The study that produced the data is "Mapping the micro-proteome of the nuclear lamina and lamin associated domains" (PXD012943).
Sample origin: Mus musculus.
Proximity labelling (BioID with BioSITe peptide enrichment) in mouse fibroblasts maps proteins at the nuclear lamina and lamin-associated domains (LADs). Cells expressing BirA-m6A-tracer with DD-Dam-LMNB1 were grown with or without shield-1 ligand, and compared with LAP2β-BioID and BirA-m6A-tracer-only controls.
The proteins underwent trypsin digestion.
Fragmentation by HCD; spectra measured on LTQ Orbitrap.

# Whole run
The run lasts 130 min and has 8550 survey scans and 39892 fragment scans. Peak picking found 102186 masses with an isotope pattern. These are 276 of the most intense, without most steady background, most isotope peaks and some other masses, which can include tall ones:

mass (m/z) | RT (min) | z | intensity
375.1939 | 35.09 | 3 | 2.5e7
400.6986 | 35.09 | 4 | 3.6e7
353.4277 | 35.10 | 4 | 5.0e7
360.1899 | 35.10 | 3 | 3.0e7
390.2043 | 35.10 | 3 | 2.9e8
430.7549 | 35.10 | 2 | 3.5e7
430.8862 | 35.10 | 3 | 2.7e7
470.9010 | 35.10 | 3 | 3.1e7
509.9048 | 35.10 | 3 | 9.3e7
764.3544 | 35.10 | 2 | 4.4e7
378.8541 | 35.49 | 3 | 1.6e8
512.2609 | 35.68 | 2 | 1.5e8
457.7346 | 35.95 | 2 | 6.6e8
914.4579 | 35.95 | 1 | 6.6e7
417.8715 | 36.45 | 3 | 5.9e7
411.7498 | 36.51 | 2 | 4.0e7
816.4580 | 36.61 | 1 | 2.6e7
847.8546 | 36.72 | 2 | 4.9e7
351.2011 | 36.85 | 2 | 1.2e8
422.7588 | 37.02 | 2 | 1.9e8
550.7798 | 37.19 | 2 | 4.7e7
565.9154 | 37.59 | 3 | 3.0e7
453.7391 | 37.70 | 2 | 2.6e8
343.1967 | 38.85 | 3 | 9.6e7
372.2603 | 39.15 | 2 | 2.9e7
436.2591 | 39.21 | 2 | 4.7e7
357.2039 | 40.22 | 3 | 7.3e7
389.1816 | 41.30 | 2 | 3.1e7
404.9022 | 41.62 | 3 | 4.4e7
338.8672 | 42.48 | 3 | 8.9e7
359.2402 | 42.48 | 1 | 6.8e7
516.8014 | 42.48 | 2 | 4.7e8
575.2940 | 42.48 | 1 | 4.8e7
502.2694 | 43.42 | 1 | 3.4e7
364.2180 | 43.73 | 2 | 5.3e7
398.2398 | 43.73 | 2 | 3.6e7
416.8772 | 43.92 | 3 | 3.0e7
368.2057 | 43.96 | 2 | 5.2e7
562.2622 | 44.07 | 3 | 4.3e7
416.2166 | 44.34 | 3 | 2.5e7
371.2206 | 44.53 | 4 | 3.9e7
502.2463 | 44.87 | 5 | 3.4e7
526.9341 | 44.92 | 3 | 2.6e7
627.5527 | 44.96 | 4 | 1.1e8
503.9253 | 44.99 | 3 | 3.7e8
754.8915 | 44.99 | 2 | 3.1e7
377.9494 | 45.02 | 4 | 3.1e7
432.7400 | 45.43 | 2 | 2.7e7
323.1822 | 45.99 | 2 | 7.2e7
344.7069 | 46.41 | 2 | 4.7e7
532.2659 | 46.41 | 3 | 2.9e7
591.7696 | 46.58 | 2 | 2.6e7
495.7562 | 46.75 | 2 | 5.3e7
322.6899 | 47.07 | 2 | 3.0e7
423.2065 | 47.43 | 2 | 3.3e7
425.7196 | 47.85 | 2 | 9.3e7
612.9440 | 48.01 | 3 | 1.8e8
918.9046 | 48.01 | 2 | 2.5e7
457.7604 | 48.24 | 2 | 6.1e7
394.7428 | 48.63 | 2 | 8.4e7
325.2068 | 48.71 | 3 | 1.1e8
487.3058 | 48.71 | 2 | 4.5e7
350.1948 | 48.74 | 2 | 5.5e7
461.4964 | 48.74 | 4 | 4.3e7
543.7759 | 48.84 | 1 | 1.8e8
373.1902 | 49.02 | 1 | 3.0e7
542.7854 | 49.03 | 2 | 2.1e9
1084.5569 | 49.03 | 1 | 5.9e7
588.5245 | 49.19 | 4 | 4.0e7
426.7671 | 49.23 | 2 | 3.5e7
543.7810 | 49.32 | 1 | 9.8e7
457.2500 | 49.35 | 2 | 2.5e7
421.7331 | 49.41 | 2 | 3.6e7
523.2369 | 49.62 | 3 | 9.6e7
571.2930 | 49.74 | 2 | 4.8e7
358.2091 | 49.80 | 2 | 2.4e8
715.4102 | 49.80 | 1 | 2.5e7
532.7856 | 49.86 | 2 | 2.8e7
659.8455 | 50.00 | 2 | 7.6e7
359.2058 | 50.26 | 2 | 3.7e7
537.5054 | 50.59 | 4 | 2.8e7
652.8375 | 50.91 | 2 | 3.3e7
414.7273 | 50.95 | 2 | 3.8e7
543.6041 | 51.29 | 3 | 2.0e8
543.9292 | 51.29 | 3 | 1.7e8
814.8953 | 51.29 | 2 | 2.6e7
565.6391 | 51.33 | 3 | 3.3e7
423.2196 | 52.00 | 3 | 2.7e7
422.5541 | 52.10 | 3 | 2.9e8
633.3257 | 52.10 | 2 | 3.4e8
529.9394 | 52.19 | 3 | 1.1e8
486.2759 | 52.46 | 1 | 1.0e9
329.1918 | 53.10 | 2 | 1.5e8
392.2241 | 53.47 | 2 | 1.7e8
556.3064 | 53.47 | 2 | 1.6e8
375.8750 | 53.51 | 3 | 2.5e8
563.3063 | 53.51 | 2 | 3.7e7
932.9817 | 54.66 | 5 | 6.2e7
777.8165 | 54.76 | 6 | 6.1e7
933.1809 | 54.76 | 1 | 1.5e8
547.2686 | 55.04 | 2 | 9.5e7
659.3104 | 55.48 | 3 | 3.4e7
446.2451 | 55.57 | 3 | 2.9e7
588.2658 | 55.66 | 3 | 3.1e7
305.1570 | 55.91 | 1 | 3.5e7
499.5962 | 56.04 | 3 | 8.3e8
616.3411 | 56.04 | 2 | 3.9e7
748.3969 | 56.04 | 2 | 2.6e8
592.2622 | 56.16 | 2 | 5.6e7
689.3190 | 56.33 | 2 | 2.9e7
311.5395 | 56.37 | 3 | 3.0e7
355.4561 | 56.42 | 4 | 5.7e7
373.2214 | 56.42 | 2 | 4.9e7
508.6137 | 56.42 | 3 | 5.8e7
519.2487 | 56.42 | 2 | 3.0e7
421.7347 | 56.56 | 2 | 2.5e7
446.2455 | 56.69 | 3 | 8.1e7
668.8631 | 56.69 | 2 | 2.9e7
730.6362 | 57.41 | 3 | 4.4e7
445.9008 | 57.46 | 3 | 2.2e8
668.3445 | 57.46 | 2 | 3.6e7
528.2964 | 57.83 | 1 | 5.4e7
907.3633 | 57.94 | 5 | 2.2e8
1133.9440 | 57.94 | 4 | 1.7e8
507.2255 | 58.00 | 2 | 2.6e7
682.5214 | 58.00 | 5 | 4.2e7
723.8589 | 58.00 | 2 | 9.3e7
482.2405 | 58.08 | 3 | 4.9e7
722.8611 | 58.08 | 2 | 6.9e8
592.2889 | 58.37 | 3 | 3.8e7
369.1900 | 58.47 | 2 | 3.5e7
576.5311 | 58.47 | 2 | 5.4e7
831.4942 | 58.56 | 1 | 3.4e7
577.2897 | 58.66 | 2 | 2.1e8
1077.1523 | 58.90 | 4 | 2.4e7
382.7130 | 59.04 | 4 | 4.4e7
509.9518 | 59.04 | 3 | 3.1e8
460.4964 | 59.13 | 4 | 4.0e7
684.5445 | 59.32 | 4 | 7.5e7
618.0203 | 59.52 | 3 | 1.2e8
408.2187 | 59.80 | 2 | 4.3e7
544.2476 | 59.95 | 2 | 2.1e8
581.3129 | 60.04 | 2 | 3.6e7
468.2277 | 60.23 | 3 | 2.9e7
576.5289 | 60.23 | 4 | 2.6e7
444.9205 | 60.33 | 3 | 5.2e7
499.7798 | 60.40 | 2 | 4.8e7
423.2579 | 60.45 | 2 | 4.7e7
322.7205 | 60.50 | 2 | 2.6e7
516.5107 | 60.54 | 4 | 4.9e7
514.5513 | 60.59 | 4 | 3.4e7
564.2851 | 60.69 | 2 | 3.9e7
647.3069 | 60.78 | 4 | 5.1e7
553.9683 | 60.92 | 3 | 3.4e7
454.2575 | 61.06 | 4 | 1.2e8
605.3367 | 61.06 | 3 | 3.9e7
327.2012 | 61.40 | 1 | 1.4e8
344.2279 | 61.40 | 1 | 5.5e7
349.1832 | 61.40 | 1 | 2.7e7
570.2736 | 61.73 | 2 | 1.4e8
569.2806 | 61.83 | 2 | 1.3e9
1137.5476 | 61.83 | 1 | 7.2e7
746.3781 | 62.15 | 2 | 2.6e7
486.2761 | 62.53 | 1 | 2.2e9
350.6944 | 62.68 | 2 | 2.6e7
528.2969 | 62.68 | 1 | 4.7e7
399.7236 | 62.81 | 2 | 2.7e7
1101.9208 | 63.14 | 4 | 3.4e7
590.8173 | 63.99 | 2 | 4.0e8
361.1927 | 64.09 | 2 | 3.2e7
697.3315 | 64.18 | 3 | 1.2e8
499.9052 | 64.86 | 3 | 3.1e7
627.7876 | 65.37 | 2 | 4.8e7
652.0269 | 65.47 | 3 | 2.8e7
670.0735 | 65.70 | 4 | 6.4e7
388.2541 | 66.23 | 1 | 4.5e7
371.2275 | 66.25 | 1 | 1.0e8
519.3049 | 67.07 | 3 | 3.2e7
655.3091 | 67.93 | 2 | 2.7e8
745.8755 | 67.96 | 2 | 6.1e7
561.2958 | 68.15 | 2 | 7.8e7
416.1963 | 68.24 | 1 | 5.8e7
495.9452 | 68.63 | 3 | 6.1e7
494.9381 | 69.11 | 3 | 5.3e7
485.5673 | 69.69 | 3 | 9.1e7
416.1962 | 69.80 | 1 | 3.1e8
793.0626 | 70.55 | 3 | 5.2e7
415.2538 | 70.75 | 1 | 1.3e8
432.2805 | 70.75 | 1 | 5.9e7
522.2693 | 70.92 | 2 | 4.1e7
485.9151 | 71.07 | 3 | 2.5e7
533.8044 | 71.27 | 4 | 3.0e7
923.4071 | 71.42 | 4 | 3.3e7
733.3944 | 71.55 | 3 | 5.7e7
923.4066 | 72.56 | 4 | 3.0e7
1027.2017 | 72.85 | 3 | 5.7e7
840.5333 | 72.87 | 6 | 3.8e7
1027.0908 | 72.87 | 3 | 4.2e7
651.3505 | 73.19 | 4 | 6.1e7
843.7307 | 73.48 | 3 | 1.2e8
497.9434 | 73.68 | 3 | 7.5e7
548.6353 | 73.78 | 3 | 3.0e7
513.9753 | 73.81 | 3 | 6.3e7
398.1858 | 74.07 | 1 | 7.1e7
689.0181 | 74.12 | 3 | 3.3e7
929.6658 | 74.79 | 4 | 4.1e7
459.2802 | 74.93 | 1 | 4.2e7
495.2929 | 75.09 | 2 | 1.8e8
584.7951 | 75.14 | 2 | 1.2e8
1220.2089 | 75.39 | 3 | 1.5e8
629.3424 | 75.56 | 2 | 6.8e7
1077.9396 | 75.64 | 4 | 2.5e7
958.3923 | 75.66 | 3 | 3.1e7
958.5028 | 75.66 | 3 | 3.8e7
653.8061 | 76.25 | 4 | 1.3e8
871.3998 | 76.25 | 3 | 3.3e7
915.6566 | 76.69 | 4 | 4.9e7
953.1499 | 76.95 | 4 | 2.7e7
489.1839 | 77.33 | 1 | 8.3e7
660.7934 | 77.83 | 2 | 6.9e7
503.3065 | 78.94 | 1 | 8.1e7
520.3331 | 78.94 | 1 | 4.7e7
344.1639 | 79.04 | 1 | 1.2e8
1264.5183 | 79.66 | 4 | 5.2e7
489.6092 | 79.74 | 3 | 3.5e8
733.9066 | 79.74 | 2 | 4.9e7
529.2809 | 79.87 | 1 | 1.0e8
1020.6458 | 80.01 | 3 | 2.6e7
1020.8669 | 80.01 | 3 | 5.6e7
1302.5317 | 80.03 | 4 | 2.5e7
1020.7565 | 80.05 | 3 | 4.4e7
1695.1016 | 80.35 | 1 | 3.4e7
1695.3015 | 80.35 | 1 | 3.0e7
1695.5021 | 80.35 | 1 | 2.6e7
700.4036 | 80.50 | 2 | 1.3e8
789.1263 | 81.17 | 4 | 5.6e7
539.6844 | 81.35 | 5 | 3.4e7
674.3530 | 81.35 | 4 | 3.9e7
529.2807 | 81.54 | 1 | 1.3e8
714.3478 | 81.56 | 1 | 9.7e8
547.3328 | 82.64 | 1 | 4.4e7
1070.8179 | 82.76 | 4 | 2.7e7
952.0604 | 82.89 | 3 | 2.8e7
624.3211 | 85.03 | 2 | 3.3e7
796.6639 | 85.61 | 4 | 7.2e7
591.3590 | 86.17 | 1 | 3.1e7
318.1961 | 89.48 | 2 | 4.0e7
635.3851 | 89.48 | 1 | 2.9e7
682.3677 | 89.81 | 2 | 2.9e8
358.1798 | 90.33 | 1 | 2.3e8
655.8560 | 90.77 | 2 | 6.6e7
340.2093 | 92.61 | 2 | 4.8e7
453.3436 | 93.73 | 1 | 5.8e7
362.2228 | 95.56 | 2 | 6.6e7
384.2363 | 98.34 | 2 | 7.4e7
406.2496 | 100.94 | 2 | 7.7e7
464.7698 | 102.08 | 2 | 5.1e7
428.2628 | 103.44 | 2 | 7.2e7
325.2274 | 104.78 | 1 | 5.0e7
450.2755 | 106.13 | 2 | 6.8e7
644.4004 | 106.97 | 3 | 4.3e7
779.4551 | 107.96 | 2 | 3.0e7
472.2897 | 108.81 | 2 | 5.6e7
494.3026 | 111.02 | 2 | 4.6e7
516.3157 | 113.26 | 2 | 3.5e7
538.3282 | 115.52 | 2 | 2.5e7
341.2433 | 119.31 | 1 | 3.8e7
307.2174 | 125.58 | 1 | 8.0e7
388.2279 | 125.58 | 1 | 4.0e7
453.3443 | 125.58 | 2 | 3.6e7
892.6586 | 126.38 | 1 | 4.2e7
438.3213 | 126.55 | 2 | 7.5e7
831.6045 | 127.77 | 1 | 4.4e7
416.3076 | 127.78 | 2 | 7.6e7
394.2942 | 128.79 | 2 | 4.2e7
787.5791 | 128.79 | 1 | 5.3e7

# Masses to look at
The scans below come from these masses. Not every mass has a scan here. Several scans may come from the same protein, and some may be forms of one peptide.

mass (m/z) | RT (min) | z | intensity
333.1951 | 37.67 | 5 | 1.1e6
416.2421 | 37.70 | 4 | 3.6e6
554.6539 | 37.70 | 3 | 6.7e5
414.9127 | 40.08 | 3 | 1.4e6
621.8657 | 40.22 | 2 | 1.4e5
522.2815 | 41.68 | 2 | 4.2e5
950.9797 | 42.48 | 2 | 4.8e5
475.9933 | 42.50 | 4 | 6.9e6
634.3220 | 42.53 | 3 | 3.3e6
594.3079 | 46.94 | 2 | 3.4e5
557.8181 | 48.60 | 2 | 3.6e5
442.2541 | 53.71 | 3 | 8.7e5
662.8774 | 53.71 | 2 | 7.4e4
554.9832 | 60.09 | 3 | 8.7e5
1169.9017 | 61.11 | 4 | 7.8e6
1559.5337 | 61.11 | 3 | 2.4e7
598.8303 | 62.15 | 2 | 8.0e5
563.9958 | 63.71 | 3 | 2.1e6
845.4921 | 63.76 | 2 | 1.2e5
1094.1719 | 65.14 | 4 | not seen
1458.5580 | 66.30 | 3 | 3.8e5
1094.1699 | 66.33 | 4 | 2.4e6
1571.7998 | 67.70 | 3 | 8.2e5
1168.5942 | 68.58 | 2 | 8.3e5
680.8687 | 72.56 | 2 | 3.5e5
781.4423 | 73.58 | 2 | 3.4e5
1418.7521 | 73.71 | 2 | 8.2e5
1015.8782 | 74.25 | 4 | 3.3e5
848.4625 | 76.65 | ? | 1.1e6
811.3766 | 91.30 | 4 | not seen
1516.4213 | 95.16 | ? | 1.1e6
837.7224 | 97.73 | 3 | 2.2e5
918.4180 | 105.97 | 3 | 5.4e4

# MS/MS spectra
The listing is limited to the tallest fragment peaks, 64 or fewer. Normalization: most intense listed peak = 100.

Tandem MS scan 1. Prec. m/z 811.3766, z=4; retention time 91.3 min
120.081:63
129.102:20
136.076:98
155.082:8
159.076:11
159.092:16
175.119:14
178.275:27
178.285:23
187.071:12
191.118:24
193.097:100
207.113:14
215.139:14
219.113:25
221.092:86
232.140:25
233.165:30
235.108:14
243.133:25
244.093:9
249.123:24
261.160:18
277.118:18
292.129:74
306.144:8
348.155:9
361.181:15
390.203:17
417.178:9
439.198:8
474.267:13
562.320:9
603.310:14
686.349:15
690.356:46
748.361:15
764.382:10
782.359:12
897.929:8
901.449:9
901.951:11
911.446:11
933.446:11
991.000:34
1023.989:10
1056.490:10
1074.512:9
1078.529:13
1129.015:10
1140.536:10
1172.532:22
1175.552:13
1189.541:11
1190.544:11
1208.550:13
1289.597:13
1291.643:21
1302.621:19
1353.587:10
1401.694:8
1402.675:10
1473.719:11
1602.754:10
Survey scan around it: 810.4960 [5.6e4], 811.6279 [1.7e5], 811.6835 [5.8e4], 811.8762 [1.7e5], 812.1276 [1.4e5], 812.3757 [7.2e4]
Hits:
- GYAFIEFASFEDAKEALNSC[Carbamidomethyl]NKM[Oxidation]EIEGR (90%)
Source protein: Nucleolin (Ncl, P09405)
Peak assignments:
imm F	120.081
imm Y	136.076
int AS	159.076
y1	175.119
int DA	187.071
int AF-28	191.118
a2	193.097
int YA-28	207.113
int IE-28	215.139
int AF	219.113
b2	221.092
y2	232.140
int FI-28	233.165
int YA	235.108
int IE	243.133
int EF-28	249.123
int FI	261.160
int EF	277.118
b3	292.129
int FAS	306.144
int EFA	348.155
y3	361.181
int FIE	390.203
b4	439.198
y4	474.267
y5	603.310
y6-64	686.349
y15^2	897.929
y16-64^2	901.449
y16-64^2+i	901.951
y16^2	933.446
y19^2	1129.015
y20-64^2	1140.536
y20^2	1172.532
y10-64	1175.552
y11-64	1289.597
y11	1353.587
y12-64	1402.675
y13-64	1473.719
y14-64	1602.754

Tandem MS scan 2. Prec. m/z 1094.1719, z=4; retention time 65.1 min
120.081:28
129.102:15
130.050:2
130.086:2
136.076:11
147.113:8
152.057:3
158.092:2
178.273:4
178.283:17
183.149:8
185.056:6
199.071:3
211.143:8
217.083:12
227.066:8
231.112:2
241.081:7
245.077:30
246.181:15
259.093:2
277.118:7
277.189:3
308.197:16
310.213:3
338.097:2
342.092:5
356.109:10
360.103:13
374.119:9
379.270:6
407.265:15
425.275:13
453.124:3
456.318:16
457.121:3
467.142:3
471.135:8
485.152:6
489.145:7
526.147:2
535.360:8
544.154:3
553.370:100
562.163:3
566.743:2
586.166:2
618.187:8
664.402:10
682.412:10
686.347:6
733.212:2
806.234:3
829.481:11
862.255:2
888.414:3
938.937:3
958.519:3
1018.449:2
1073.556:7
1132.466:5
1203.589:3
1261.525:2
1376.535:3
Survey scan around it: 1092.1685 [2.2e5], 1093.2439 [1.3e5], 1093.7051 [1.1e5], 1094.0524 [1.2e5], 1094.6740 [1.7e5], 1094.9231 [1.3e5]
Hits:
- NAKKEDSDEDEDEEDEDDSDEDEDDEEEDEFEPPIVK (90%)
Source protein: Nucleolin (Ncl, P09405)
Peak assignments:
imm F	120.081
y1-18	129.102
y1-17	130.086
y1	147.113
a2	158.092
int PI-28	183.149
int PI	211.143
int ED-28	217.083
int ED-18	227.066
int EE-18	241.081
int ED	245.077
y2	246.181
int EE	259.093
int EF	277.118
y5^2	277.189
int PPI	308.197
int PIV	310.213
int DED-18	342.092
int EDE-18	356.109
int DED	360.103
int EDE	374.119
int PPIV	407.265
y4	456.318
int DEDE	489.145
y5	553.370
b10^2	566.743
y6-18	664.402
y6	682.412
b6	686.347
y7	829.481
y8	958.519
y9	1073.556
b10	1132.466
b11	1261.525
b12	1376.535

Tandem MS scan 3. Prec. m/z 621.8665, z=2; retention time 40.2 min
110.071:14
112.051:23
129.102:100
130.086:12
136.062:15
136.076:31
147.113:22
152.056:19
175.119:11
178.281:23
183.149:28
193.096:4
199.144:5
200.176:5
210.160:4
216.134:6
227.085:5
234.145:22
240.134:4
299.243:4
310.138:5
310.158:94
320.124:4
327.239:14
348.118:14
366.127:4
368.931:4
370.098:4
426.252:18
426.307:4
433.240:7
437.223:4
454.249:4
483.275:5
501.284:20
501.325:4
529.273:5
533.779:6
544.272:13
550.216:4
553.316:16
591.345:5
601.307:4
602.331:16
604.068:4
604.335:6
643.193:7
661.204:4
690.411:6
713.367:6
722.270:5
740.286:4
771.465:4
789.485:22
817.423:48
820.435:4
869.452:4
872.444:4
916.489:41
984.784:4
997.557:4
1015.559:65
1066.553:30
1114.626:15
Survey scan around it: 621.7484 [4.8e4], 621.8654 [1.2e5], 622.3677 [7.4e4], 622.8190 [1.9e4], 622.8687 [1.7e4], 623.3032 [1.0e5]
Hits:
- KVVVSQTK[Biotin]K (90%)
Source protein: Nucleolin (Ncl, P09405)
Peak assignments:
y1-18	129.102
y1-17	130.086
y1	147.113
a2	200.176
b2-18	210.160
a3	299.243
b3	327.239
b4	426.307
y2-18	483.275
y2	501.284
y3	602.331
y4-17	713.367
y5	817.423
y6	916.489
y7-18	997.557
y7	1015.559
y8	1114.626

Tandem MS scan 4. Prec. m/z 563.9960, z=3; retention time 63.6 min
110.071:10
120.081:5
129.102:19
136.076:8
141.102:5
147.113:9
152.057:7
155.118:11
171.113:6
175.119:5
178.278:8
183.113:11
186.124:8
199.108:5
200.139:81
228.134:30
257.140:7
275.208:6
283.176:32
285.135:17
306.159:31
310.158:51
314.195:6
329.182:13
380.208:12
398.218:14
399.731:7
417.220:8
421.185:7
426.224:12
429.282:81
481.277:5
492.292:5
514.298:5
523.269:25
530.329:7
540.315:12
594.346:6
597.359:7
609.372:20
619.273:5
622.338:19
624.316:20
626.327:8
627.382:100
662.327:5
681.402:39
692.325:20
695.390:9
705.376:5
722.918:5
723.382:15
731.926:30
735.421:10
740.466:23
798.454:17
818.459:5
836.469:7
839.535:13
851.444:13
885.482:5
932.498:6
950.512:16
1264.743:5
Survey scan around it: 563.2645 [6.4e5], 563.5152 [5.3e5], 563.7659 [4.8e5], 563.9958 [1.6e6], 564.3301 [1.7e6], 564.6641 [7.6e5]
Hits:
- NITPAK[Biotin]VIPTPGKK (90%)
Source protein: Nucleolin (Ncl, P09405)
Peak assignments:
y1-18	129.102
y1	147.113
int TP-28	171.113
int GK	186.124
int TP	199.108
a2	200.139
b2	228.134
y2	275.208
int PGK	283.176
y6^2	314.195
b3	329.182
b6-18^2	417.220
b6^2	426.224
y4	429.282
int PTPGK	481.277
int PAK[Biotin]	523.269
y5	530.329
y9^2	597.359
y6-18	609.372
int PAK[Biotin]V	622.338
int TPAK[Biotin]	624.316
y6	627.382
y11^2	681.402
y12-18^2	722.918
y12^2	731.926
int PAK[Biotin]VI	735.421
y7	740.466
y8	839.535
b6	851.444
b7-18	932.498
b7	950.512
y10	1264.743

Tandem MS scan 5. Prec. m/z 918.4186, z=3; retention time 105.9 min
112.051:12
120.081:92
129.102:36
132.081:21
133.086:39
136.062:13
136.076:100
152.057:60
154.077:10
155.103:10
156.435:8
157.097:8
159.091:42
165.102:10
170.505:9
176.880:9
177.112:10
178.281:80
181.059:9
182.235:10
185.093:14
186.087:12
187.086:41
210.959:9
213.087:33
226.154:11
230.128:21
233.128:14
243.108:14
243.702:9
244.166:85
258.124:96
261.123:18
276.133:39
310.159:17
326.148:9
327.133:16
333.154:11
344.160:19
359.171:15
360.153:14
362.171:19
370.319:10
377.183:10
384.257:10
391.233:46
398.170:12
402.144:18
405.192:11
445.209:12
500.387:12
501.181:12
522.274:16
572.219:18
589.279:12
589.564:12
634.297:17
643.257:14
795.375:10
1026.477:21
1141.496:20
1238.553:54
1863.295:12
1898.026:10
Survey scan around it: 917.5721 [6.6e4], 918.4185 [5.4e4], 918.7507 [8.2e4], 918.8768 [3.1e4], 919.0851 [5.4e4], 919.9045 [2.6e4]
Hits:
- AWFQTPYTTFGQSPDGC[Carbamidomethyl]STVMFPK (90%)
Source protein: Chromodomain Y-like protein (Cdyl, Q9WTK2)
Peak assignments:
imm F	120.081
y1-18	129.102
imm Y	136.076
int SP-28	157.097
imm W	159.091
int SP	185.093
int GQ	186.087
int PD	213.087
y2-18	226.154
a2	230.128
int PY-28	233.128
y2	244.166
b2	258.124
int PY	261.123
int FQ	276.133
int FGQ	333.154
int TPY-18	344.160
int FQT-18	359.171
int TPY	362.171
int FQT	377.183
y3	391.233
b3	405.192
y4	522.274
b5	634.297
y9	1026.477
y10	1141.496
y11	1238.553

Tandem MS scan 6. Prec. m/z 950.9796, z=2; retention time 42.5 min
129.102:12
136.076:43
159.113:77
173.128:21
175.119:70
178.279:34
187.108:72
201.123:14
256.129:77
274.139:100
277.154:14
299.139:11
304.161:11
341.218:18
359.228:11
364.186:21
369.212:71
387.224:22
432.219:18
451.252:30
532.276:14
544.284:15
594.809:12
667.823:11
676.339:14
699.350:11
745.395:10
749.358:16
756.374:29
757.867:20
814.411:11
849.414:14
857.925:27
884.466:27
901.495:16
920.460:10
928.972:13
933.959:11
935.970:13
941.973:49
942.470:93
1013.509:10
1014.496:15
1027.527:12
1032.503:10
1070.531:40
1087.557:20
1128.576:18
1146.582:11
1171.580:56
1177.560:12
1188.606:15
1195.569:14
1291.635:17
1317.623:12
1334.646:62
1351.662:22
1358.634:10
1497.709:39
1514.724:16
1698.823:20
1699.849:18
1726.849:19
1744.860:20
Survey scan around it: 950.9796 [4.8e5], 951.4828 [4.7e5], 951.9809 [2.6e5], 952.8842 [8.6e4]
Hits:
- SVSLYYTGEKGQRQER (99%)
Source protein: Nucleolin (Ncl, P09405)
Peak assignments:
imm Y	136.076
a2	159.113
int SL-28	173.128
y1	175.119
b2	187.108
int SL	201.123
b3-18	256.129
b3	274.139
int LY	277.154
y2	304.161
a4	359.228
int SLY	364.186
b4-18	369.212
b4	387.224
y3	432.219
b5-18	532.276
y9^2	544.284
y10^2	594.809
y11-17^2	667.823
y11^2	676.339
y5-17	699.350
y12-17^2	749.358
y6-17	756.374
y12^2	757.867
y14-17^2	849.414
y14^2	857.925
y7-17	884.466
y7	901.495
parent-18^2	941.973
parent-17^2	942.470
y8-17	1013.509
y9-17	1070.531
y9	1087.557
y10-17	1171.580
y10	1188.606
y11-17	1334.646
y11	1351.662
y12-17	1497.709
y12	1514.724
b15	1726.849

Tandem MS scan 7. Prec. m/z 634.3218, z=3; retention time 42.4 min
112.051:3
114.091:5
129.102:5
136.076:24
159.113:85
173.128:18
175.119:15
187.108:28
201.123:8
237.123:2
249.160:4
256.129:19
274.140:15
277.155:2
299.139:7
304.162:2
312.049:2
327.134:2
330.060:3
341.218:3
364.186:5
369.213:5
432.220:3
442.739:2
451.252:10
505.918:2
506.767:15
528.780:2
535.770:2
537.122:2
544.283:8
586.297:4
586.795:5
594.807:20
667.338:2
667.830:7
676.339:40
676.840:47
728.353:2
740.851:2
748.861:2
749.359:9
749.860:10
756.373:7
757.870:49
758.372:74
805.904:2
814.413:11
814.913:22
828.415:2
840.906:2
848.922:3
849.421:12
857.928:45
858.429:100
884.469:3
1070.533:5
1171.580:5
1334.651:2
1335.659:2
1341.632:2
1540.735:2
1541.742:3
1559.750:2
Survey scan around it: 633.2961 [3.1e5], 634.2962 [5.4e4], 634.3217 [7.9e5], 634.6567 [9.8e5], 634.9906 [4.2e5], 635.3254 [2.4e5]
The same neutral mass as scan 6, at another charge and at about the same time. The peaks in common include scan 6's y1, y2, y3, y9^2, y10^2, y11^2, y12^2 and y14^2.
Hits:
- SVSLYYTGEKGQRQER (99%)
Source protein: Nucleolin (Ncl, P09405)
Peak assignments:
imm Y	136.076
a2	159.113
int SL-28	173.128
y1	175.119
b2	187.108
int SL	201.123
int LY-28	249.160
b3-18	256.129
b3	274.140
int LY	277.155
int YY-28	299.139
y2	304.162
int YY	327.134
int SLY	364.186
b4-18	369.213
y3	432.220
y7-17^2	442.739
y7^2	451.252
y8-18^2	506.767
y9-17^2	535.770
y9^2	544.283
y10-17^2	586.297
y10-17^2+i	586.795
y10^2	594.807
y11-18^2	667.338
y11-17^2	667.830
y11^2	676.339
y11^2+i	676.840
y12-18^2	748.861
y12-17^2	749.359
y12-17^2+i	749.860
y6-17	756.373
y12^2	757.870
y12^2+i	758.372
y13-17^2	805.904
y14-18^2	848.922
y14-17^2	849.421
y14^2	857.928
y7-17	884.469
y9-17	1070.533
y10-17	1171.580
y11-17	1334.651
y11-17+i	1335.659

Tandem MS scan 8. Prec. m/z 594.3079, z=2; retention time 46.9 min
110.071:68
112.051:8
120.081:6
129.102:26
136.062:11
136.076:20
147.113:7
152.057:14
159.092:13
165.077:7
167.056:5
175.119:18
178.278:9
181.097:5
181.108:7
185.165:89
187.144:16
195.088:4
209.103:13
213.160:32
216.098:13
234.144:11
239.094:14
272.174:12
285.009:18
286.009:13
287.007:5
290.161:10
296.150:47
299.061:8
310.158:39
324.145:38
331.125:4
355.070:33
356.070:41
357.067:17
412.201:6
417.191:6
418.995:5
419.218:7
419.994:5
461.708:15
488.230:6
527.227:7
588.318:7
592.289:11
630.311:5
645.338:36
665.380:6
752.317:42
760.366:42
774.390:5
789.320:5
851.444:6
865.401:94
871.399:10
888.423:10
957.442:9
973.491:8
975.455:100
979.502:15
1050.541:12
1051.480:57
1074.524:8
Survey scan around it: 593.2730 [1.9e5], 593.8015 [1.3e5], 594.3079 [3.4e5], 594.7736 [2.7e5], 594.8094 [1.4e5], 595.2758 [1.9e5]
Hits:
- LVSQDGK[Biotin]SK (90%)
Source protein: Nucleolin (Ncl, P09405)
Peak assignments:
y1-18	129.102
y1	147.113
a2	185.165
b2	213.160
y2	234.144
int SQD	331.125
y7^2	488.230
int DGK[Biotin]	527.227
y3	588.318
y4	645.338
y5	760.366
y6-17	871.399
y6	888.423
y7-18	957.442
y7	975.455
y8	1074.524

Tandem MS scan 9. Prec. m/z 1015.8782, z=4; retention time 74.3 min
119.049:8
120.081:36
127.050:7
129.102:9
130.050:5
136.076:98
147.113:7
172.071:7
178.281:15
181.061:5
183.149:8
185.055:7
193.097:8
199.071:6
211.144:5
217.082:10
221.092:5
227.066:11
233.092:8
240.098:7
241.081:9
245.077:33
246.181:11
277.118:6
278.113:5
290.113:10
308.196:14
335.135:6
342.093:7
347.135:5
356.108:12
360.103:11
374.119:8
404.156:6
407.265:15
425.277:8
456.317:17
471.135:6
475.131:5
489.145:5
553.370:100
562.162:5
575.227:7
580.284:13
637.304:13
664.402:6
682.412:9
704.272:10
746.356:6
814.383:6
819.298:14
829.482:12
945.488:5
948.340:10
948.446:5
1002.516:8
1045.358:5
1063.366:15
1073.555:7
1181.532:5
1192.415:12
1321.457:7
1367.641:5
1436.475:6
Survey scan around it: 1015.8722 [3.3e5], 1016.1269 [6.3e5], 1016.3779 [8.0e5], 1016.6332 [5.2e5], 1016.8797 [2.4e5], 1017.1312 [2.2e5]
Relative to scan 2, this peptide measures about 313.17 Da lighter. The peaks in common include that scan's y1, y2, y4, y5, y6, y7 and y9. Moved by the same mass: scan 2's b10 to 819.298 (b7 here), b11 to 948.340 (b8 here), b12 to 1063.366 (b9 here).
Hits:
- KEDSDEDEDEEDEDDSDEDEDDEEEDEFEPPIVK (90%)
Source protein: Nucleolin (Ncl, P09405)
Peak assignments:
imm F	120.081
y1-18	129.102
y1	147.113
y2	246.181
int PPI	308.196
int DED-18	342.093
int EDE-18	356.108
int DED	360.103
int EDE	374.119
int PPIV	407.265
y4	456.317
int DEDD	475.131
int DEDE	489.145
y5	553.370
b5	575.227
y6-18	664.402
y6	682.412
b6	704.272
b7	819.298
y7	829.482
b8	948.340
b9-18	1045.358
b9	1063.366
y9	1073.555
b10	1192.415
b11	1321.457
b12	1436.475

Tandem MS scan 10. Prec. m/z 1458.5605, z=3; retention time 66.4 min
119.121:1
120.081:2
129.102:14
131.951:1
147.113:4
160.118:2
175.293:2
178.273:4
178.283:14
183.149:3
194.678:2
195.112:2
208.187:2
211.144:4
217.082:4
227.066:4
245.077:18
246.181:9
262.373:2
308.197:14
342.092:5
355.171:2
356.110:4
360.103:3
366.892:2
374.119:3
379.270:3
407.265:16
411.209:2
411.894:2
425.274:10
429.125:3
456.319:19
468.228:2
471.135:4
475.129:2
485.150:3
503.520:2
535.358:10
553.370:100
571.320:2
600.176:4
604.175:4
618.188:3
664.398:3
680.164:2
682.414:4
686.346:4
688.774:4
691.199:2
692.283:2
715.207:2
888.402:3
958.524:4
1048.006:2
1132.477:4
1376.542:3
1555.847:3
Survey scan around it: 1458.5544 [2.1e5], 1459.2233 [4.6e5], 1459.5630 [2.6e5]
Same neutral mass as scan 2, at another charge. Shared peaks include that scan's b10, b12, y1, y2, y4, y5, y6 and y8.
Hits:
- NAKKEDSDEDEDEEDEDDSDEDEDDEEEDEFEPPIVK (90%)
Source protein: Nucleolin (Ncl, P09405)
Peak assignments:
imm F	120.081
y1-18	129.102
y1	147.113
int PI-28	183.149
int PP	195.112
int PI	211.144
int ED-28	217.082
int ED-18	227.066
int ED	245.077
y2	246.181
int PPI	308.197
int DED-18	342.092
int EDE-18	356.110
int DED	360.103
int EDE	374.119
int PPIV	407.265
y4	456.319
int DEDD	475.129
y5	553.370
b5	571.320
y6-18	664.398
y6	682.414
b6	686.346
b12^2	688.774
b8	888.402
y8	958.524
b10	1132.477
b12	1376.542

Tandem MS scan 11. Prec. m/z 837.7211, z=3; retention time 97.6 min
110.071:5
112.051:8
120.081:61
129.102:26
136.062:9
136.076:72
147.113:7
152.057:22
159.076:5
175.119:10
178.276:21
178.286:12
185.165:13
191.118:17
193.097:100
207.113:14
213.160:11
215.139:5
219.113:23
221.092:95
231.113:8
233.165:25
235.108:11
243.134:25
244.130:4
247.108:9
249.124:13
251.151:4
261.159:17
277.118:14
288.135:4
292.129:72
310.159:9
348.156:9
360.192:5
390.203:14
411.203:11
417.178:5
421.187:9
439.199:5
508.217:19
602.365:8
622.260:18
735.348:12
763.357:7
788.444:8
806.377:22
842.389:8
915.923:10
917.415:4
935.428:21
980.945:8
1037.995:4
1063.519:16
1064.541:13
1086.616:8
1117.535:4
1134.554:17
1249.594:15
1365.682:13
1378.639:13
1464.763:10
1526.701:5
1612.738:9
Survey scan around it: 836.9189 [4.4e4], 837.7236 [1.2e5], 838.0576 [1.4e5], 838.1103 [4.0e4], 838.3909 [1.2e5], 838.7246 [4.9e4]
Compared with scan 1, this peptide measures about 731.34 Da lighter. Recurring here: scan 1's b2, b3 and b4. Moved by the same mass, divided by the ion's charge: scan 1's y11 to 622.260 (y5 here), y19^2 to 763.357 (y13^2 here).
Hits:
- GYAFIEFASFEDAKEALNSC[Carbamidomethyl]NK (99%)
Source protein: Nucleolin (Ncl, P09405)
Peak assignments:
imm F	120.081
y1-18	129.102
imm Y	136.076
y1	147.113
int AS	159.076
int AF-28	191.118
a2	193.097
int YA-28	207.113
int IE-28	215.139
int AF	219.113
b2	221.092
int YA	235.108
int IE	243.134
y2-17	244.130
int EF-28	249.124
y2	261.159
int EF	277.118
b3	292.129
int EFA	348.156
int FIE	390.203
a4	411.203
y3	421.187
b4	439.199
y4	508.217
y5	622.260
y6	735.348
y13^2	763.357
y7	806.377
y15^2	842.389
y16^2	915.923
y8-18	917.415
y8	935.428
y9	1063.519
y10-17	1117.535
y10	1134.554
y11	1249.594
y12	1378.639
y14	1612.738

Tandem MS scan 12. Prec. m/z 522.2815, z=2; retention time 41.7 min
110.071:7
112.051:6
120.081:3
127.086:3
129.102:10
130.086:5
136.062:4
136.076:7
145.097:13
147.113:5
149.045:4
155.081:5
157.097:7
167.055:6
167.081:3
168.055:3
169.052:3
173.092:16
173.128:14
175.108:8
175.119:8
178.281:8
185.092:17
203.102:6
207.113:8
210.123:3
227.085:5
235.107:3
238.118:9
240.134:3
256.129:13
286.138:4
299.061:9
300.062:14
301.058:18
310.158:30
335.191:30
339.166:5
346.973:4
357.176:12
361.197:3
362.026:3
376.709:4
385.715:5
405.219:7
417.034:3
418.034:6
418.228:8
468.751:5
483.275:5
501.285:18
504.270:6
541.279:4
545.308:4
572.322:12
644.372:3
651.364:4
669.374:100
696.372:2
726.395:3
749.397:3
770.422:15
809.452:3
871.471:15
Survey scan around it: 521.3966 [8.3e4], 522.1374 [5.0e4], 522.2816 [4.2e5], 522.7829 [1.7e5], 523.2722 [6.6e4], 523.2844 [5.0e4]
Hits:
- ATTTPAK[Biotin]K (90%)
Source protein: Nucleolin (Ncl, P09405)
Peak assignments:
y1-18	129.102
y1-17	130.086
a2	145.097
y1	147.113
b2-18	155.081
b2	173.092
int TT-28	175.108
int TT-18	185.092
int TT	203.102
b3-18	256.129
y4^2	335.191
b4-18	357.176
y5-18^2	376.709
y5^2	385.715
y2-18	483.275
y2	501.285
y3	572.322
y4-18	651.364
y4	669.374
y5	770.422
y6	871.471

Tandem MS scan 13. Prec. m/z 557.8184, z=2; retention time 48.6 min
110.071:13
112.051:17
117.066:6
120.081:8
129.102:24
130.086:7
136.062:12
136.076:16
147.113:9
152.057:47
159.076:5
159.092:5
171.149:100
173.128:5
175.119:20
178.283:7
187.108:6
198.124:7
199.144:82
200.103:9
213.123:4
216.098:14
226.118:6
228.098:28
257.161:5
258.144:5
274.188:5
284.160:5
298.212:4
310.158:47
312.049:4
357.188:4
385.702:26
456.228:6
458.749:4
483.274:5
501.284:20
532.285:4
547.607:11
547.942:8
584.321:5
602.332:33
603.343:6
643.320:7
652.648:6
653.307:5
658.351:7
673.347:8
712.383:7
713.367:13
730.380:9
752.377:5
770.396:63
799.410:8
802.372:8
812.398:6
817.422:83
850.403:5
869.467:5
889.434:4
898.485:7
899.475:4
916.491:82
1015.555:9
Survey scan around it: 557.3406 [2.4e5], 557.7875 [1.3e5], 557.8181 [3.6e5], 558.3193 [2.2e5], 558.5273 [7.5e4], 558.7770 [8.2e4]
Against scan 3, this peptide measures about 128.10 Da lighter. The peaks in common include that scan's y1, y2, y3, y5, y6 and y7. Shifted by that mass: scan 3's b3 to 199.144 (b2 here), b4 to 298.212 (b3 here).
Hits:
- VVVSQTK[Biotin]K (90%)
Source protein: Nucleolin (Ncl, P09405)
Peak assignments:
y1-18	129.102
y1-17	130.086
y1	147.113
a2	171.149
int VS	187.108
b2	199.144
int SQ	216.098
b3	298.212
y4-17^2	357.188
int TK[Biotin]	456.228
y6^2	458.749
y2-18	483.274
y2	501.284
y3-18	584.321
y3	602.332
y4-18	712.383
y4-17	713.367
y5-18	799.410
y5	817.422
y6-18	898.485
y6	916.491
y7	1015.555

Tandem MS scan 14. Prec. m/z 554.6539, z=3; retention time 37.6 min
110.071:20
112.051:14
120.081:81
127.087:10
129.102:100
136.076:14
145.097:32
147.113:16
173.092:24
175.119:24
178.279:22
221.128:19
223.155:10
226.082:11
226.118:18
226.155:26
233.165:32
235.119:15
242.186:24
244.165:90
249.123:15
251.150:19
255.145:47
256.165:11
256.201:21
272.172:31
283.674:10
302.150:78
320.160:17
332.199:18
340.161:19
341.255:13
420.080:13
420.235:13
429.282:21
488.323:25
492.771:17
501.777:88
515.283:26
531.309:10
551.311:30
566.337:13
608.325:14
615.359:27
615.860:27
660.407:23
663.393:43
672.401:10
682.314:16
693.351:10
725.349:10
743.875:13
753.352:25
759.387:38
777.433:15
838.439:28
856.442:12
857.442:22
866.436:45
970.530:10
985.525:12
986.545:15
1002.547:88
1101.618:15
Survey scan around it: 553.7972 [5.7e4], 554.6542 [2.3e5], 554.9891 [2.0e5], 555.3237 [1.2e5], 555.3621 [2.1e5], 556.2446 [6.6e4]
Hits:
- ATFIKVPQNPHGKPK (99%)
Source protein: Nucleolin (Ncl, P09405)
Peak assignments:
imm H	110.071
imm F	120.081
y1-18	129.102
a2	145.097
y1	147.113
b2	173.092
int TF-28	221.128
int PQ	226.118
y2-18	226.155
int PH	235.119
int IK	242.186
y2	244.165
int TF	249.123
y5^2	283.674
b3-18	302.150
b3	320.160
y6^2	332.199
int PQN	340.161
int IKV	341.255
int PHGK	420.235
y4	429.282
int FIKV	488.323
y9^2	501.777
y10^2	551.311
y5	566.337
y11^2	615.359
y11^2+i	615.860
b6	660.407
y6	663.393
y7	777.433
y9-17	985.525
y9	1002.547
y10	1101.618

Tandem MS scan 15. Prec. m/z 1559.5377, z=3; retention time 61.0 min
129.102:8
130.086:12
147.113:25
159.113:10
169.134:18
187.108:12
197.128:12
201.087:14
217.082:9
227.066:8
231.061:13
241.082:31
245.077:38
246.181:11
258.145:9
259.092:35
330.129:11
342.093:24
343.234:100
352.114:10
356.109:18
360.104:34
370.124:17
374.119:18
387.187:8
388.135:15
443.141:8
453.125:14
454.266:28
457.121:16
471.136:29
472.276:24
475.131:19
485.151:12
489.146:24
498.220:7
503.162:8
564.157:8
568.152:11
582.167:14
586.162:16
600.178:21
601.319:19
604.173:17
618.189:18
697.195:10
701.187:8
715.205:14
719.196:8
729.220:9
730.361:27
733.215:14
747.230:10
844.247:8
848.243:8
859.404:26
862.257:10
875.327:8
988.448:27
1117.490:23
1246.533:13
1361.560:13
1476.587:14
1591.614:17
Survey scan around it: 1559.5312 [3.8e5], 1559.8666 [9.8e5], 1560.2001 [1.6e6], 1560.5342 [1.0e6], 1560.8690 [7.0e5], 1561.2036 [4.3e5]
Hits:
- SVAEEEDDEEEDEDDEDEDDEEEDDEDDDEEEEEEEPVK (90%)
Source protein: Nucleolin (Ncl, P09405)
Peak assignments:
y1-18	129.102
y1-17	130.086
y1	147.113
a2	159.113
b2	187.108
y2	246.181
b3	258.145
int AEE	330.129
int EDD-18	342.093
y3	343.234
int EED-18	356.109
int EDD	360.104
int EEE-18	370.124
int EED	374.119
b4	387.187
int EEE	388.135
y4-18	454.266
y4	472.276
int DEDD	475.131
int EEDD	489.146
b5-18	498.220
int EEED	503.162
y5	601.319
y6	730.361
y7	859.404
b8	875.327
y8	988.448
y9	1117.490
y10	1246.533
y11	1361.560
y12	1476.587
y13	1591.614

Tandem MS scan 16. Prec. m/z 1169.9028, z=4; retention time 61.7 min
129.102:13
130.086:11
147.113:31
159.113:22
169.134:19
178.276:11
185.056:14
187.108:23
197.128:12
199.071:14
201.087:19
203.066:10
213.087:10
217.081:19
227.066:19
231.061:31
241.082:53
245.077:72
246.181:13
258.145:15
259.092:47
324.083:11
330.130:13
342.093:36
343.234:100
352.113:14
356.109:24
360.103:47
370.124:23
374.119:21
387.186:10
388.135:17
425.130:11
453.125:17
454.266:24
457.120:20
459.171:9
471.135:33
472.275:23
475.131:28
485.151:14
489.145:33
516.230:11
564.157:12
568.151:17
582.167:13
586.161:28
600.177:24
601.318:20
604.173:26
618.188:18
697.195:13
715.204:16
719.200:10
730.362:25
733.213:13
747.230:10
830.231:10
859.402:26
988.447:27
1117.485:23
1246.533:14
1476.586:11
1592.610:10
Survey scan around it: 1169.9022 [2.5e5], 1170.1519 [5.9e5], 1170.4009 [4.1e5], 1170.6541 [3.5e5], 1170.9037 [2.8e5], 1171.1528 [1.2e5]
The same neutral mass as scan 15, in a different charge state. Shared peaks include scan 15's y4, y5, y6, y7, y8, y9, y10 and y12.
Hits:
- SVAEEEDDEEEDEDDEDEDDEEEDDEDDDEEEEEEEPVK (90%)
Source protein: Nucleolin (Ncl, P09405)
Peak assignments:
y1-18	129.102
y1-17	130.086
y1	147.113
a2	159.113
b2	187.108
y2	246.181
b3	258.145
int AEE	330.130
int EDD-18	342.093
y3	343.234
int EED-18	356.109
int EDD	360.103
int EEE-18	370.124
int EED	374.119
b4	387.186
int EEE	388.135
y4-18	454.266
int AEEE	459.171
y4	472.275
int DEDD	475.131
int EEDD	489.145
b5	516.230
y5	601.318
y6	730.362
y7	859.402
y8	988.447
y9	1117.485
y10	1246.533
y12	1476.586

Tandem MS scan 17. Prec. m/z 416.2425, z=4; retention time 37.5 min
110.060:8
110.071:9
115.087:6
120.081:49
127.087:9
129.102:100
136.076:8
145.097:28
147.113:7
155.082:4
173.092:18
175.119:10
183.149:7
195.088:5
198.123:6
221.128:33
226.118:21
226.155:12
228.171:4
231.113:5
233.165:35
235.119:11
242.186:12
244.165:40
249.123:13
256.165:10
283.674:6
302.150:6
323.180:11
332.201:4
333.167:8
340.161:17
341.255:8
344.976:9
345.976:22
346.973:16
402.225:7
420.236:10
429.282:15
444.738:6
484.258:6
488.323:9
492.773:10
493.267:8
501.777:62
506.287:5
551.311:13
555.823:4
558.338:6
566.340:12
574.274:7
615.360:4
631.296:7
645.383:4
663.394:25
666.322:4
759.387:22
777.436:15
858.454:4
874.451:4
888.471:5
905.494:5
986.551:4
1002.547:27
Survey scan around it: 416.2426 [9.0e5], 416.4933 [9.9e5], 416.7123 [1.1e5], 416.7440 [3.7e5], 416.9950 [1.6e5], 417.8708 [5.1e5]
The same neutral mass as scan 14, in a different charge state and at about the same time. Recurring here: that scan's y5^2, y6, y6^2, y7, y9, y9^2, y10^2 and y11^2.
Hits:
- ATFIKVPQNPHGKPK (99%)
Source protein: Nucleolin (Ncl, P09405)
Peak assignments:
imm H	110.071
imm F	120.081
y1-18	129.102
a2	145.097
y1	147.113
b2-18	155.082
b2	173.092
int HG	195.088
int PQ-28	198.123
int TF-28	221.128
int PQ	226.118
y2-18	226.155
int KV	228.171
int TF-18	231.113
int PH	235.119
int IK	242.186
y2	244.165
int TF	249.123
y5^2	283.674
b3-18	302.150
int HGK	323.180
y6^2	332.201
int PQN	340.161
int IKV	341.255
int PHGK	420.236
y4	429.282
y8-17^2	444.738
int FIKV	488.323
y9-17^2	493.267
y9^2	501.777
y10^2	551.311
y5	566.340
int PQNPH	574.274
y11^2	615.360
int PQNPHG	631.296
y6	663.394
y7	777.436
y8-17	888.471
y8	905.494
y9	1002.547

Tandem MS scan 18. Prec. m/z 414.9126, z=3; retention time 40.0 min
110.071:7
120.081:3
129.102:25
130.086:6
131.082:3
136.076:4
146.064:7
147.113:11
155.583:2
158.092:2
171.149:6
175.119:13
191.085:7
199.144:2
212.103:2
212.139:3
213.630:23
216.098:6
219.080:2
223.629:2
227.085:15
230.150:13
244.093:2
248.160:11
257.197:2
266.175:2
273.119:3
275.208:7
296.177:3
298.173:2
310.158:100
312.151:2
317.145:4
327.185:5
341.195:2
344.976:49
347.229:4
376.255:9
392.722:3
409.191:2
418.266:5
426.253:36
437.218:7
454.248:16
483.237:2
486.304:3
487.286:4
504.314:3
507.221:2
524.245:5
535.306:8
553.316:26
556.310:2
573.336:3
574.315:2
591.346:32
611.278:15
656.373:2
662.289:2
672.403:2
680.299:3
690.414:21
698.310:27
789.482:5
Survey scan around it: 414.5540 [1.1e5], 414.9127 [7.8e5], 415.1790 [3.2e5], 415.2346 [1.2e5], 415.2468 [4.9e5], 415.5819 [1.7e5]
Hits:
- K[Biotin]VVVSQTKK (90%)
Source protein: Nucleolin (Ncl, P09405)
Peak assignments:
y1-18	129.102
y1-17	130.086
y1	147.113
y2-18	257.197
y2	275.208
y5^2	296.177
int SQT	317.145
a1	327.185
y3	376.255
a2	426.253
b2-17	437.218
b2	454.248
y4-18	486.304
y4-17	487.286
y4	504.314
b3-18	535.306
b3	553.316
y5-18	573.336
y5-17	574.315
y5	591.346
y6-18	672.403
y6	690.414
y7	789.482

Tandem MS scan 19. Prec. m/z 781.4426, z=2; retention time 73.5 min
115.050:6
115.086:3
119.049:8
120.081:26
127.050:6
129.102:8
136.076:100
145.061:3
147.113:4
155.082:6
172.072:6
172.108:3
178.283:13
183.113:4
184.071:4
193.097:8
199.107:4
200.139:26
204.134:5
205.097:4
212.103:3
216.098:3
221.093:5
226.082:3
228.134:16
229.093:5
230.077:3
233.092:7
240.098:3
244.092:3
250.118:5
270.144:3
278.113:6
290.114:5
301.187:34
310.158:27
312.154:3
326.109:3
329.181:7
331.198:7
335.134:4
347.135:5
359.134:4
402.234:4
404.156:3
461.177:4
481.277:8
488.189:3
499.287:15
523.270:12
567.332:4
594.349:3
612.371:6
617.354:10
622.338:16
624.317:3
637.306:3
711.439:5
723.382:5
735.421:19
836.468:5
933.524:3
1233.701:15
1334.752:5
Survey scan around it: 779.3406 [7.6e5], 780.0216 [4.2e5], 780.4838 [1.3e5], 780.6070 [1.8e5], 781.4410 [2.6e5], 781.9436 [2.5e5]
Compared with scan 4, the neutral mass is about 128.10 Da lighter. The peaks in common include scan 4's b2, b3 and y1. Shifted by that mass: that scan's y4 to 301.187 (y3 here), y5 to 402.234 (y4 here), y6 to 499.287 (y5 here), y7 to 612.371 (y6 here), y8 to 711.439 (y7 here).
Hits:
- NITPAK[Biotin]VIPTPGK (90%)
Source protein: Nucleolin (Ncl, P09405)
Peak assignments:
y1-18	129.102
y1	147.113
a2	200.139
y2	204.134
b2	228.134
int TPA	270.144
y3	301.187
b3-17	312.154
b3	329.181
y4	402.234
y5-18	481.277
y5	499.287
int PAK[Biotin]	523.270
int K[Biotin]VI	567.332
y6	612.371
y10^2	617.354
int PAK[Biotin]V	622.338
int TPAK[Biotin]	624.317
y7	711.439
int PAK[Biotin]VI	735.421
y10	1233.701
y11	1334.752

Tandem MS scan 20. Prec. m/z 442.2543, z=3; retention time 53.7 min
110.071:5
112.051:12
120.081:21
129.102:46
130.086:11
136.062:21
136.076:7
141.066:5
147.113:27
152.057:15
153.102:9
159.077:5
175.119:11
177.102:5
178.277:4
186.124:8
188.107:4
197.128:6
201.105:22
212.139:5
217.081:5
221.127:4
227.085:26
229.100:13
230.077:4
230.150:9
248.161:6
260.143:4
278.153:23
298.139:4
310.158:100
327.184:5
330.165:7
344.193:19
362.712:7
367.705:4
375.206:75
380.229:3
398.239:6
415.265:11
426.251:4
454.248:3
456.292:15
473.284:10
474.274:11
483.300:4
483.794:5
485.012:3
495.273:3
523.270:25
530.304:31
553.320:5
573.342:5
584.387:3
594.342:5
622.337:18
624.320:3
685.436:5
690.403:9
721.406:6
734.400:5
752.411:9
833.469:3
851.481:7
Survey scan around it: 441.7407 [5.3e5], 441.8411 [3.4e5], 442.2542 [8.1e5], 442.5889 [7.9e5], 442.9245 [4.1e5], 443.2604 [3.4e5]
Hits:
- KTPAK[Biotin]VVPMK (90%)
Source protein: Nucleolin (Ncl, P09405)
Peak assignments:
y1-18	129.102
y1-17	130.086
y1	147.113
y3^2	188.107
b2-18	212.139
b2	230.150
y2-18	260.143
y2	278.153
b5-18^2	367.705
y3	375.206
b4-18	380.229
b4	398.239
y4	474.274
int PAK[Biotin]	523.270
int K[Biotin]VV	553.320
y5	573.342
int PAK[Biotin]V	622.337
int TPAK[Biotin]	624.320
int PAK[Biotin]VV	721.406
b5-18	734.400
b5	752.411
b6-18	833.469
b6	851.481

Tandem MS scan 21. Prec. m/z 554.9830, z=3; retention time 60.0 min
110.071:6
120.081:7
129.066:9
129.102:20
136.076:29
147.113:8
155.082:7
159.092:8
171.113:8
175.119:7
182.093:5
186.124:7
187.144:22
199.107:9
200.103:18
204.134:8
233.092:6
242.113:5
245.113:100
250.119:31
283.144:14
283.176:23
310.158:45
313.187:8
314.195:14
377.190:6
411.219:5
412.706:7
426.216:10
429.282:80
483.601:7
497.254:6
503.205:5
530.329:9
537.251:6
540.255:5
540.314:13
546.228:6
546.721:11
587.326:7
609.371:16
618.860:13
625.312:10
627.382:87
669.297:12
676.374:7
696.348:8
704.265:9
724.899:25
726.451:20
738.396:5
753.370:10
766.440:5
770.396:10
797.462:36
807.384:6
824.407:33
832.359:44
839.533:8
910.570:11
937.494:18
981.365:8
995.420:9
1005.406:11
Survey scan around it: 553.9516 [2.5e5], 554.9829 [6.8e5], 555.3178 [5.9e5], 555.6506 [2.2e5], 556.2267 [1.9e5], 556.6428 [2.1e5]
Hits:
- GAAQAK[Biotin]ALVPTPGKK (35%)
Source protein: Nucleolin (Ncl, P09405), if the peptide is right
Peak assignments:
b2	129.066
y1-18	129.102
y1	147.113
b3-18	182.093
b3	200.103
int PGK	283.176
y6^2	314.195
b6^2	377.190
b7^2	412.706
y4	429.282
int AK[Biotin]A	497.254
y5	530.329
y6-18	609.371
int AQAK[Biotin]	625.312
y6	627.382
y7	726.451
b6	753.370
b7-17	807.384
b7	824.407
y8	839.533
y9	910.570
b8	937.494

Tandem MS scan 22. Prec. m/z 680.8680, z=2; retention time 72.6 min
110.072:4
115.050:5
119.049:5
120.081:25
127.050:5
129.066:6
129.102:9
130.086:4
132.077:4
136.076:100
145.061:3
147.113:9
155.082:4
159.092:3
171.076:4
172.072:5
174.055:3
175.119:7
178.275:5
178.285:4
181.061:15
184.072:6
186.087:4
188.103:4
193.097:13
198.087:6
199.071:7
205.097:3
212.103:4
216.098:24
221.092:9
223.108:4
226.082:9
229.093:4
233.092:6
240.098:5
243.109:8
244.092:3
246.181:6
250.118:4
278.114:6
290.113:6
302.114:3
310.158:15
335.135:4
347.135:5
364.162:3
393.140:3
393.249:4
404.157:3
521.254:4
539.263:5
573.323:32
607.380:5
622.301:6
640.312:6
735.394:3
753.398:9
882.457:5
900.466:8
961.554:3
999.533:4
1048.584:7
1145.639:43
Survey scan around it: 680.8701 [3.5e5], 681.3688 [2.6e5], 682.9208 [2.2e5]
Hits:
- SQPSK[Biotin]TLFVK (90%)
Source protein: Nucleolin (Ncl, P09405)
Peak assignments:
imm F	120.081
y1-18	129.102
y1-17	130.086
y1	147.113
a2	188.103
b2-18	198.087
b2-17	199.071
b2	216.098
y2	246.181
y3	393.249
int PSK[Biotin]-18	521.254
int PSK[Biotin]	539.263
y8^2	573.323
y5	607.380
int PSK[Biotin]T	640.312
int PSK[Biotin]TL	753.398
int PSK[Biotin]TLF	900.466
y6	961.554
y7	1048.584
y8	1145.639

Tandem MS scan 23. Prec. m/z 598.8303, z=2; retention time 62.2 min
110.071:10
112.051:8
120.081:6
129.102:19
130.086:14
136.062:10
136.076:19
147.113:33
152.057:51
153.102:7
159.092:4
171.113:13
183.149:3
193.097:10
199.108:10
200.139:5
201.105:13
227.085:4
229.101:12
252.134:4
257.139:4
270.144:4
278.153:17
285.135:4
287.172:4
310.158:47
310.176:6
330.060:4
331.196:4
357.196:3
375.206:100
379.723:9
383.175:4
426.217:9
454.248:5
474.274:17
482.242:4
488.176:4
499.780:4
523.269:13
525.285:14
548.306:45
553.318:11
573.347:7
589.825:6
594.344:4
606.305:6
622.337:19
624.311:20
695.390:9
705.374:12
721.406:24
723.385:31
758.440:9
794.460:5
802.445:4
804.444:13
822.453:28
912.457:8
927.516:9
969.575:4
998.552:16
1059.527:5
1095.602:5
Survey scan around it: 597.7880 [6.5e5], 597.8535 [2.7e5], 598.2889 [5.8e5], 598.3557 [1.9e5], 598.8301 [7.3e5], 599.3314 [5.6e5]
Against scan 20, this peptide measures about 128.10 Da lighter. Shared peaks include scan 20's y1, y2, y3, y4 and y5. Shifted by that mass: that scan's b4 to 270.144 (b3 here), b5 to 624.311 (b4 here), b6 to 723.385 (b5 here).
Hits:
- TPAK[Biotin]VVPMK (90%)
Source protein: Nucleolin (Ncl, P09405)
Peak assignments:
y1-18	129.102
y1-17	130.086
y1	147.113
a2	171.113
b2	199.108
int PM-28	201.105
int PM	229.101
b3-18	252.134
b3	270.144
y2	278.153
y5^2	287.172
y3-18	357.196
y3	375.206
int AK[Biotin]	426.217
int K[Biotin]V	454.248
y4	474.274
y7^2	499.780
int PAK[Biotin]	523.269
int AK[Biotin]V	525.285
y8^2	548.306
int K[Biotin]VV	553.318
y5	573.347
parent-18^2	589.825
b4-18	606.305
int PAK[Biotin]V	622.337
b4	624.311
a5	695.390
b5-18	705.374
int PAK[Biotin]VV	721.406
b5	723.385
a6	794.460
b6-18	804.444
b6	822.453
y6	927.516
y7	998.552
y8	1095.602

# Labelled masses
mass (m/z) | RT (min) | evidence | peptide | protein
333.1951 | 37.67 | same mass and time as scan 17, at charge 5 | ATFIKVPQNPHGKPK | Ncl
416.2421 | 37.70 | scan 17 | ATFIKVPQNPHGKPK | Ncl
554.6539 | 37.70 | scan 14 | ATFIKVPQNPHGKPK | Ncl
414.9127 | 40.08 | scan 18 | K[Biotin]VVVSQTKK | Ncl
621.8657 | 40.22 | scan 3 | KVVVSQTK[Biotin]K | Ncl
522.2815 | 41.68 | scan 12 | ATTTPAK[Biotin]K | Ncl
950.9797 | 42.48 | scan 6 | SVSLYYTGEKGQRQER | Ncl
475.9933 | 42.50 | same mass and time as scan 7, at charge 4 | SVSLYYTGEKGQRQER | Ncl
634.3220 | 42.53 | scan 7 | SVSLYYTGEKGQRQER | Ncl
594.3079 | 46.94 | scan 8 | LVSQDGK[Biotin]SK | Ncl
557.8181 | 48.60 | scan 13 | VVVSQTK[Biotin]K | Ncl
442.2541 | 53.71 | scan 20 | KTPAK[Biotin]VVPMK | Ncl
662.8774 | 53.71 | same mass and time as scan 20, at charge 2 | KTPAK[Biotin]VVPMK | Ncl
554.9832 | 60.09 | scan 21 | GAAQAK[Biotin]ALVPTPGKK (only a guess) | Ncl, if the peptide is right
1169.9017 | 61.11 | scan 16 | SVAEEEDDEEEDEDDEDEDDEEEDDEDDDEEEEEEEPVK | Ncl
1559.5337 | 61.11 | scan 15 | SVAEEEDDEEEDEDDEDEDDEEEDDEDDDEEEEEEEPVK | Ncl
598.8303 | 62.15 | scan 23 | TPAK[Biotin]VVPMK | Ncl
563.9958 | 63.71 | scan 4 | NITPAK[Biotin]VIPTPGKK | Ncl
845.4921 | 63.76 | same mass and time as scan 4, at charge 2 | NITPAK[Biotin]VIPTPGKK | Ncl
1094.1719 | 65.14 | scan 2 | NAKKEDSDEDEDEEDEDDSDEDEDDEEEDEFEPPIVK | Ncl
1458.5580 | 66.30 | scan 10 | NAKKEDSDEDEDEEDEDDSDEDEDDEEEDEFEPPIVK | Ncl
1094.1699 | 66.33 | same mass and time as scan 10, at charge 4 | NAKKEDSDEDEDEEDEDDSDEDEDDEEEDEFEPPIVK | Ncl
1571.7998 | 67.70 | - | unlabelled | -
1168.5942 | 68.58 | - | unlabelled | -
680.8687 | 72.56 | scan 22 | SQPSK[Biotin]TLFVK | Ncl
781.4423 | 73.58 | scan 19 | NITPAK[Biotin]VIPTPGK | Ncl
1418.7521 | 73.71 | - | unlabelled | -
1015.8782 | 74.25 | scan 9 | KEDSDEDEDEEDEDDSDEDEDDEEEDEFEPPIVK | Ncl
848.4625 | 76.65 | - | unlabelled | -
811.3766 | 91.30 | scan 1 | GYAFIEFASFEDAKEALNSC[Carbamidomethyl]NKM[Oxidation]EIEGR | Ncl
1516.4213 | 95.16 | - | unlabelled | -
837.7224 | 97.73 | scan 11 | GYAFIEFASFEDAKEALNSC[Carbamidomethyl]NK | Ncl
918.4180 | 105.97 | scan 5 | AWFQTPYTTFGQSPDGC[Carbamidomethyl]STVMFPK | Cdyl

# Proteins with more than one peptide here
- Scans 1, 2, 3, 4, 6, 7, 8, 9, 10, 11, 12, 13, 14, 15, 16, 17, 18, 19, 20, 22 and 23: 16 peptides of Nucleolin (Ncl, P09405). These scans cover residues 56-71, 97-110, 139-175, 226-235, 238-276, 423-431, 460-475, 510-552 and 565-574 of its 707 residues. Scan 21 may belong here too.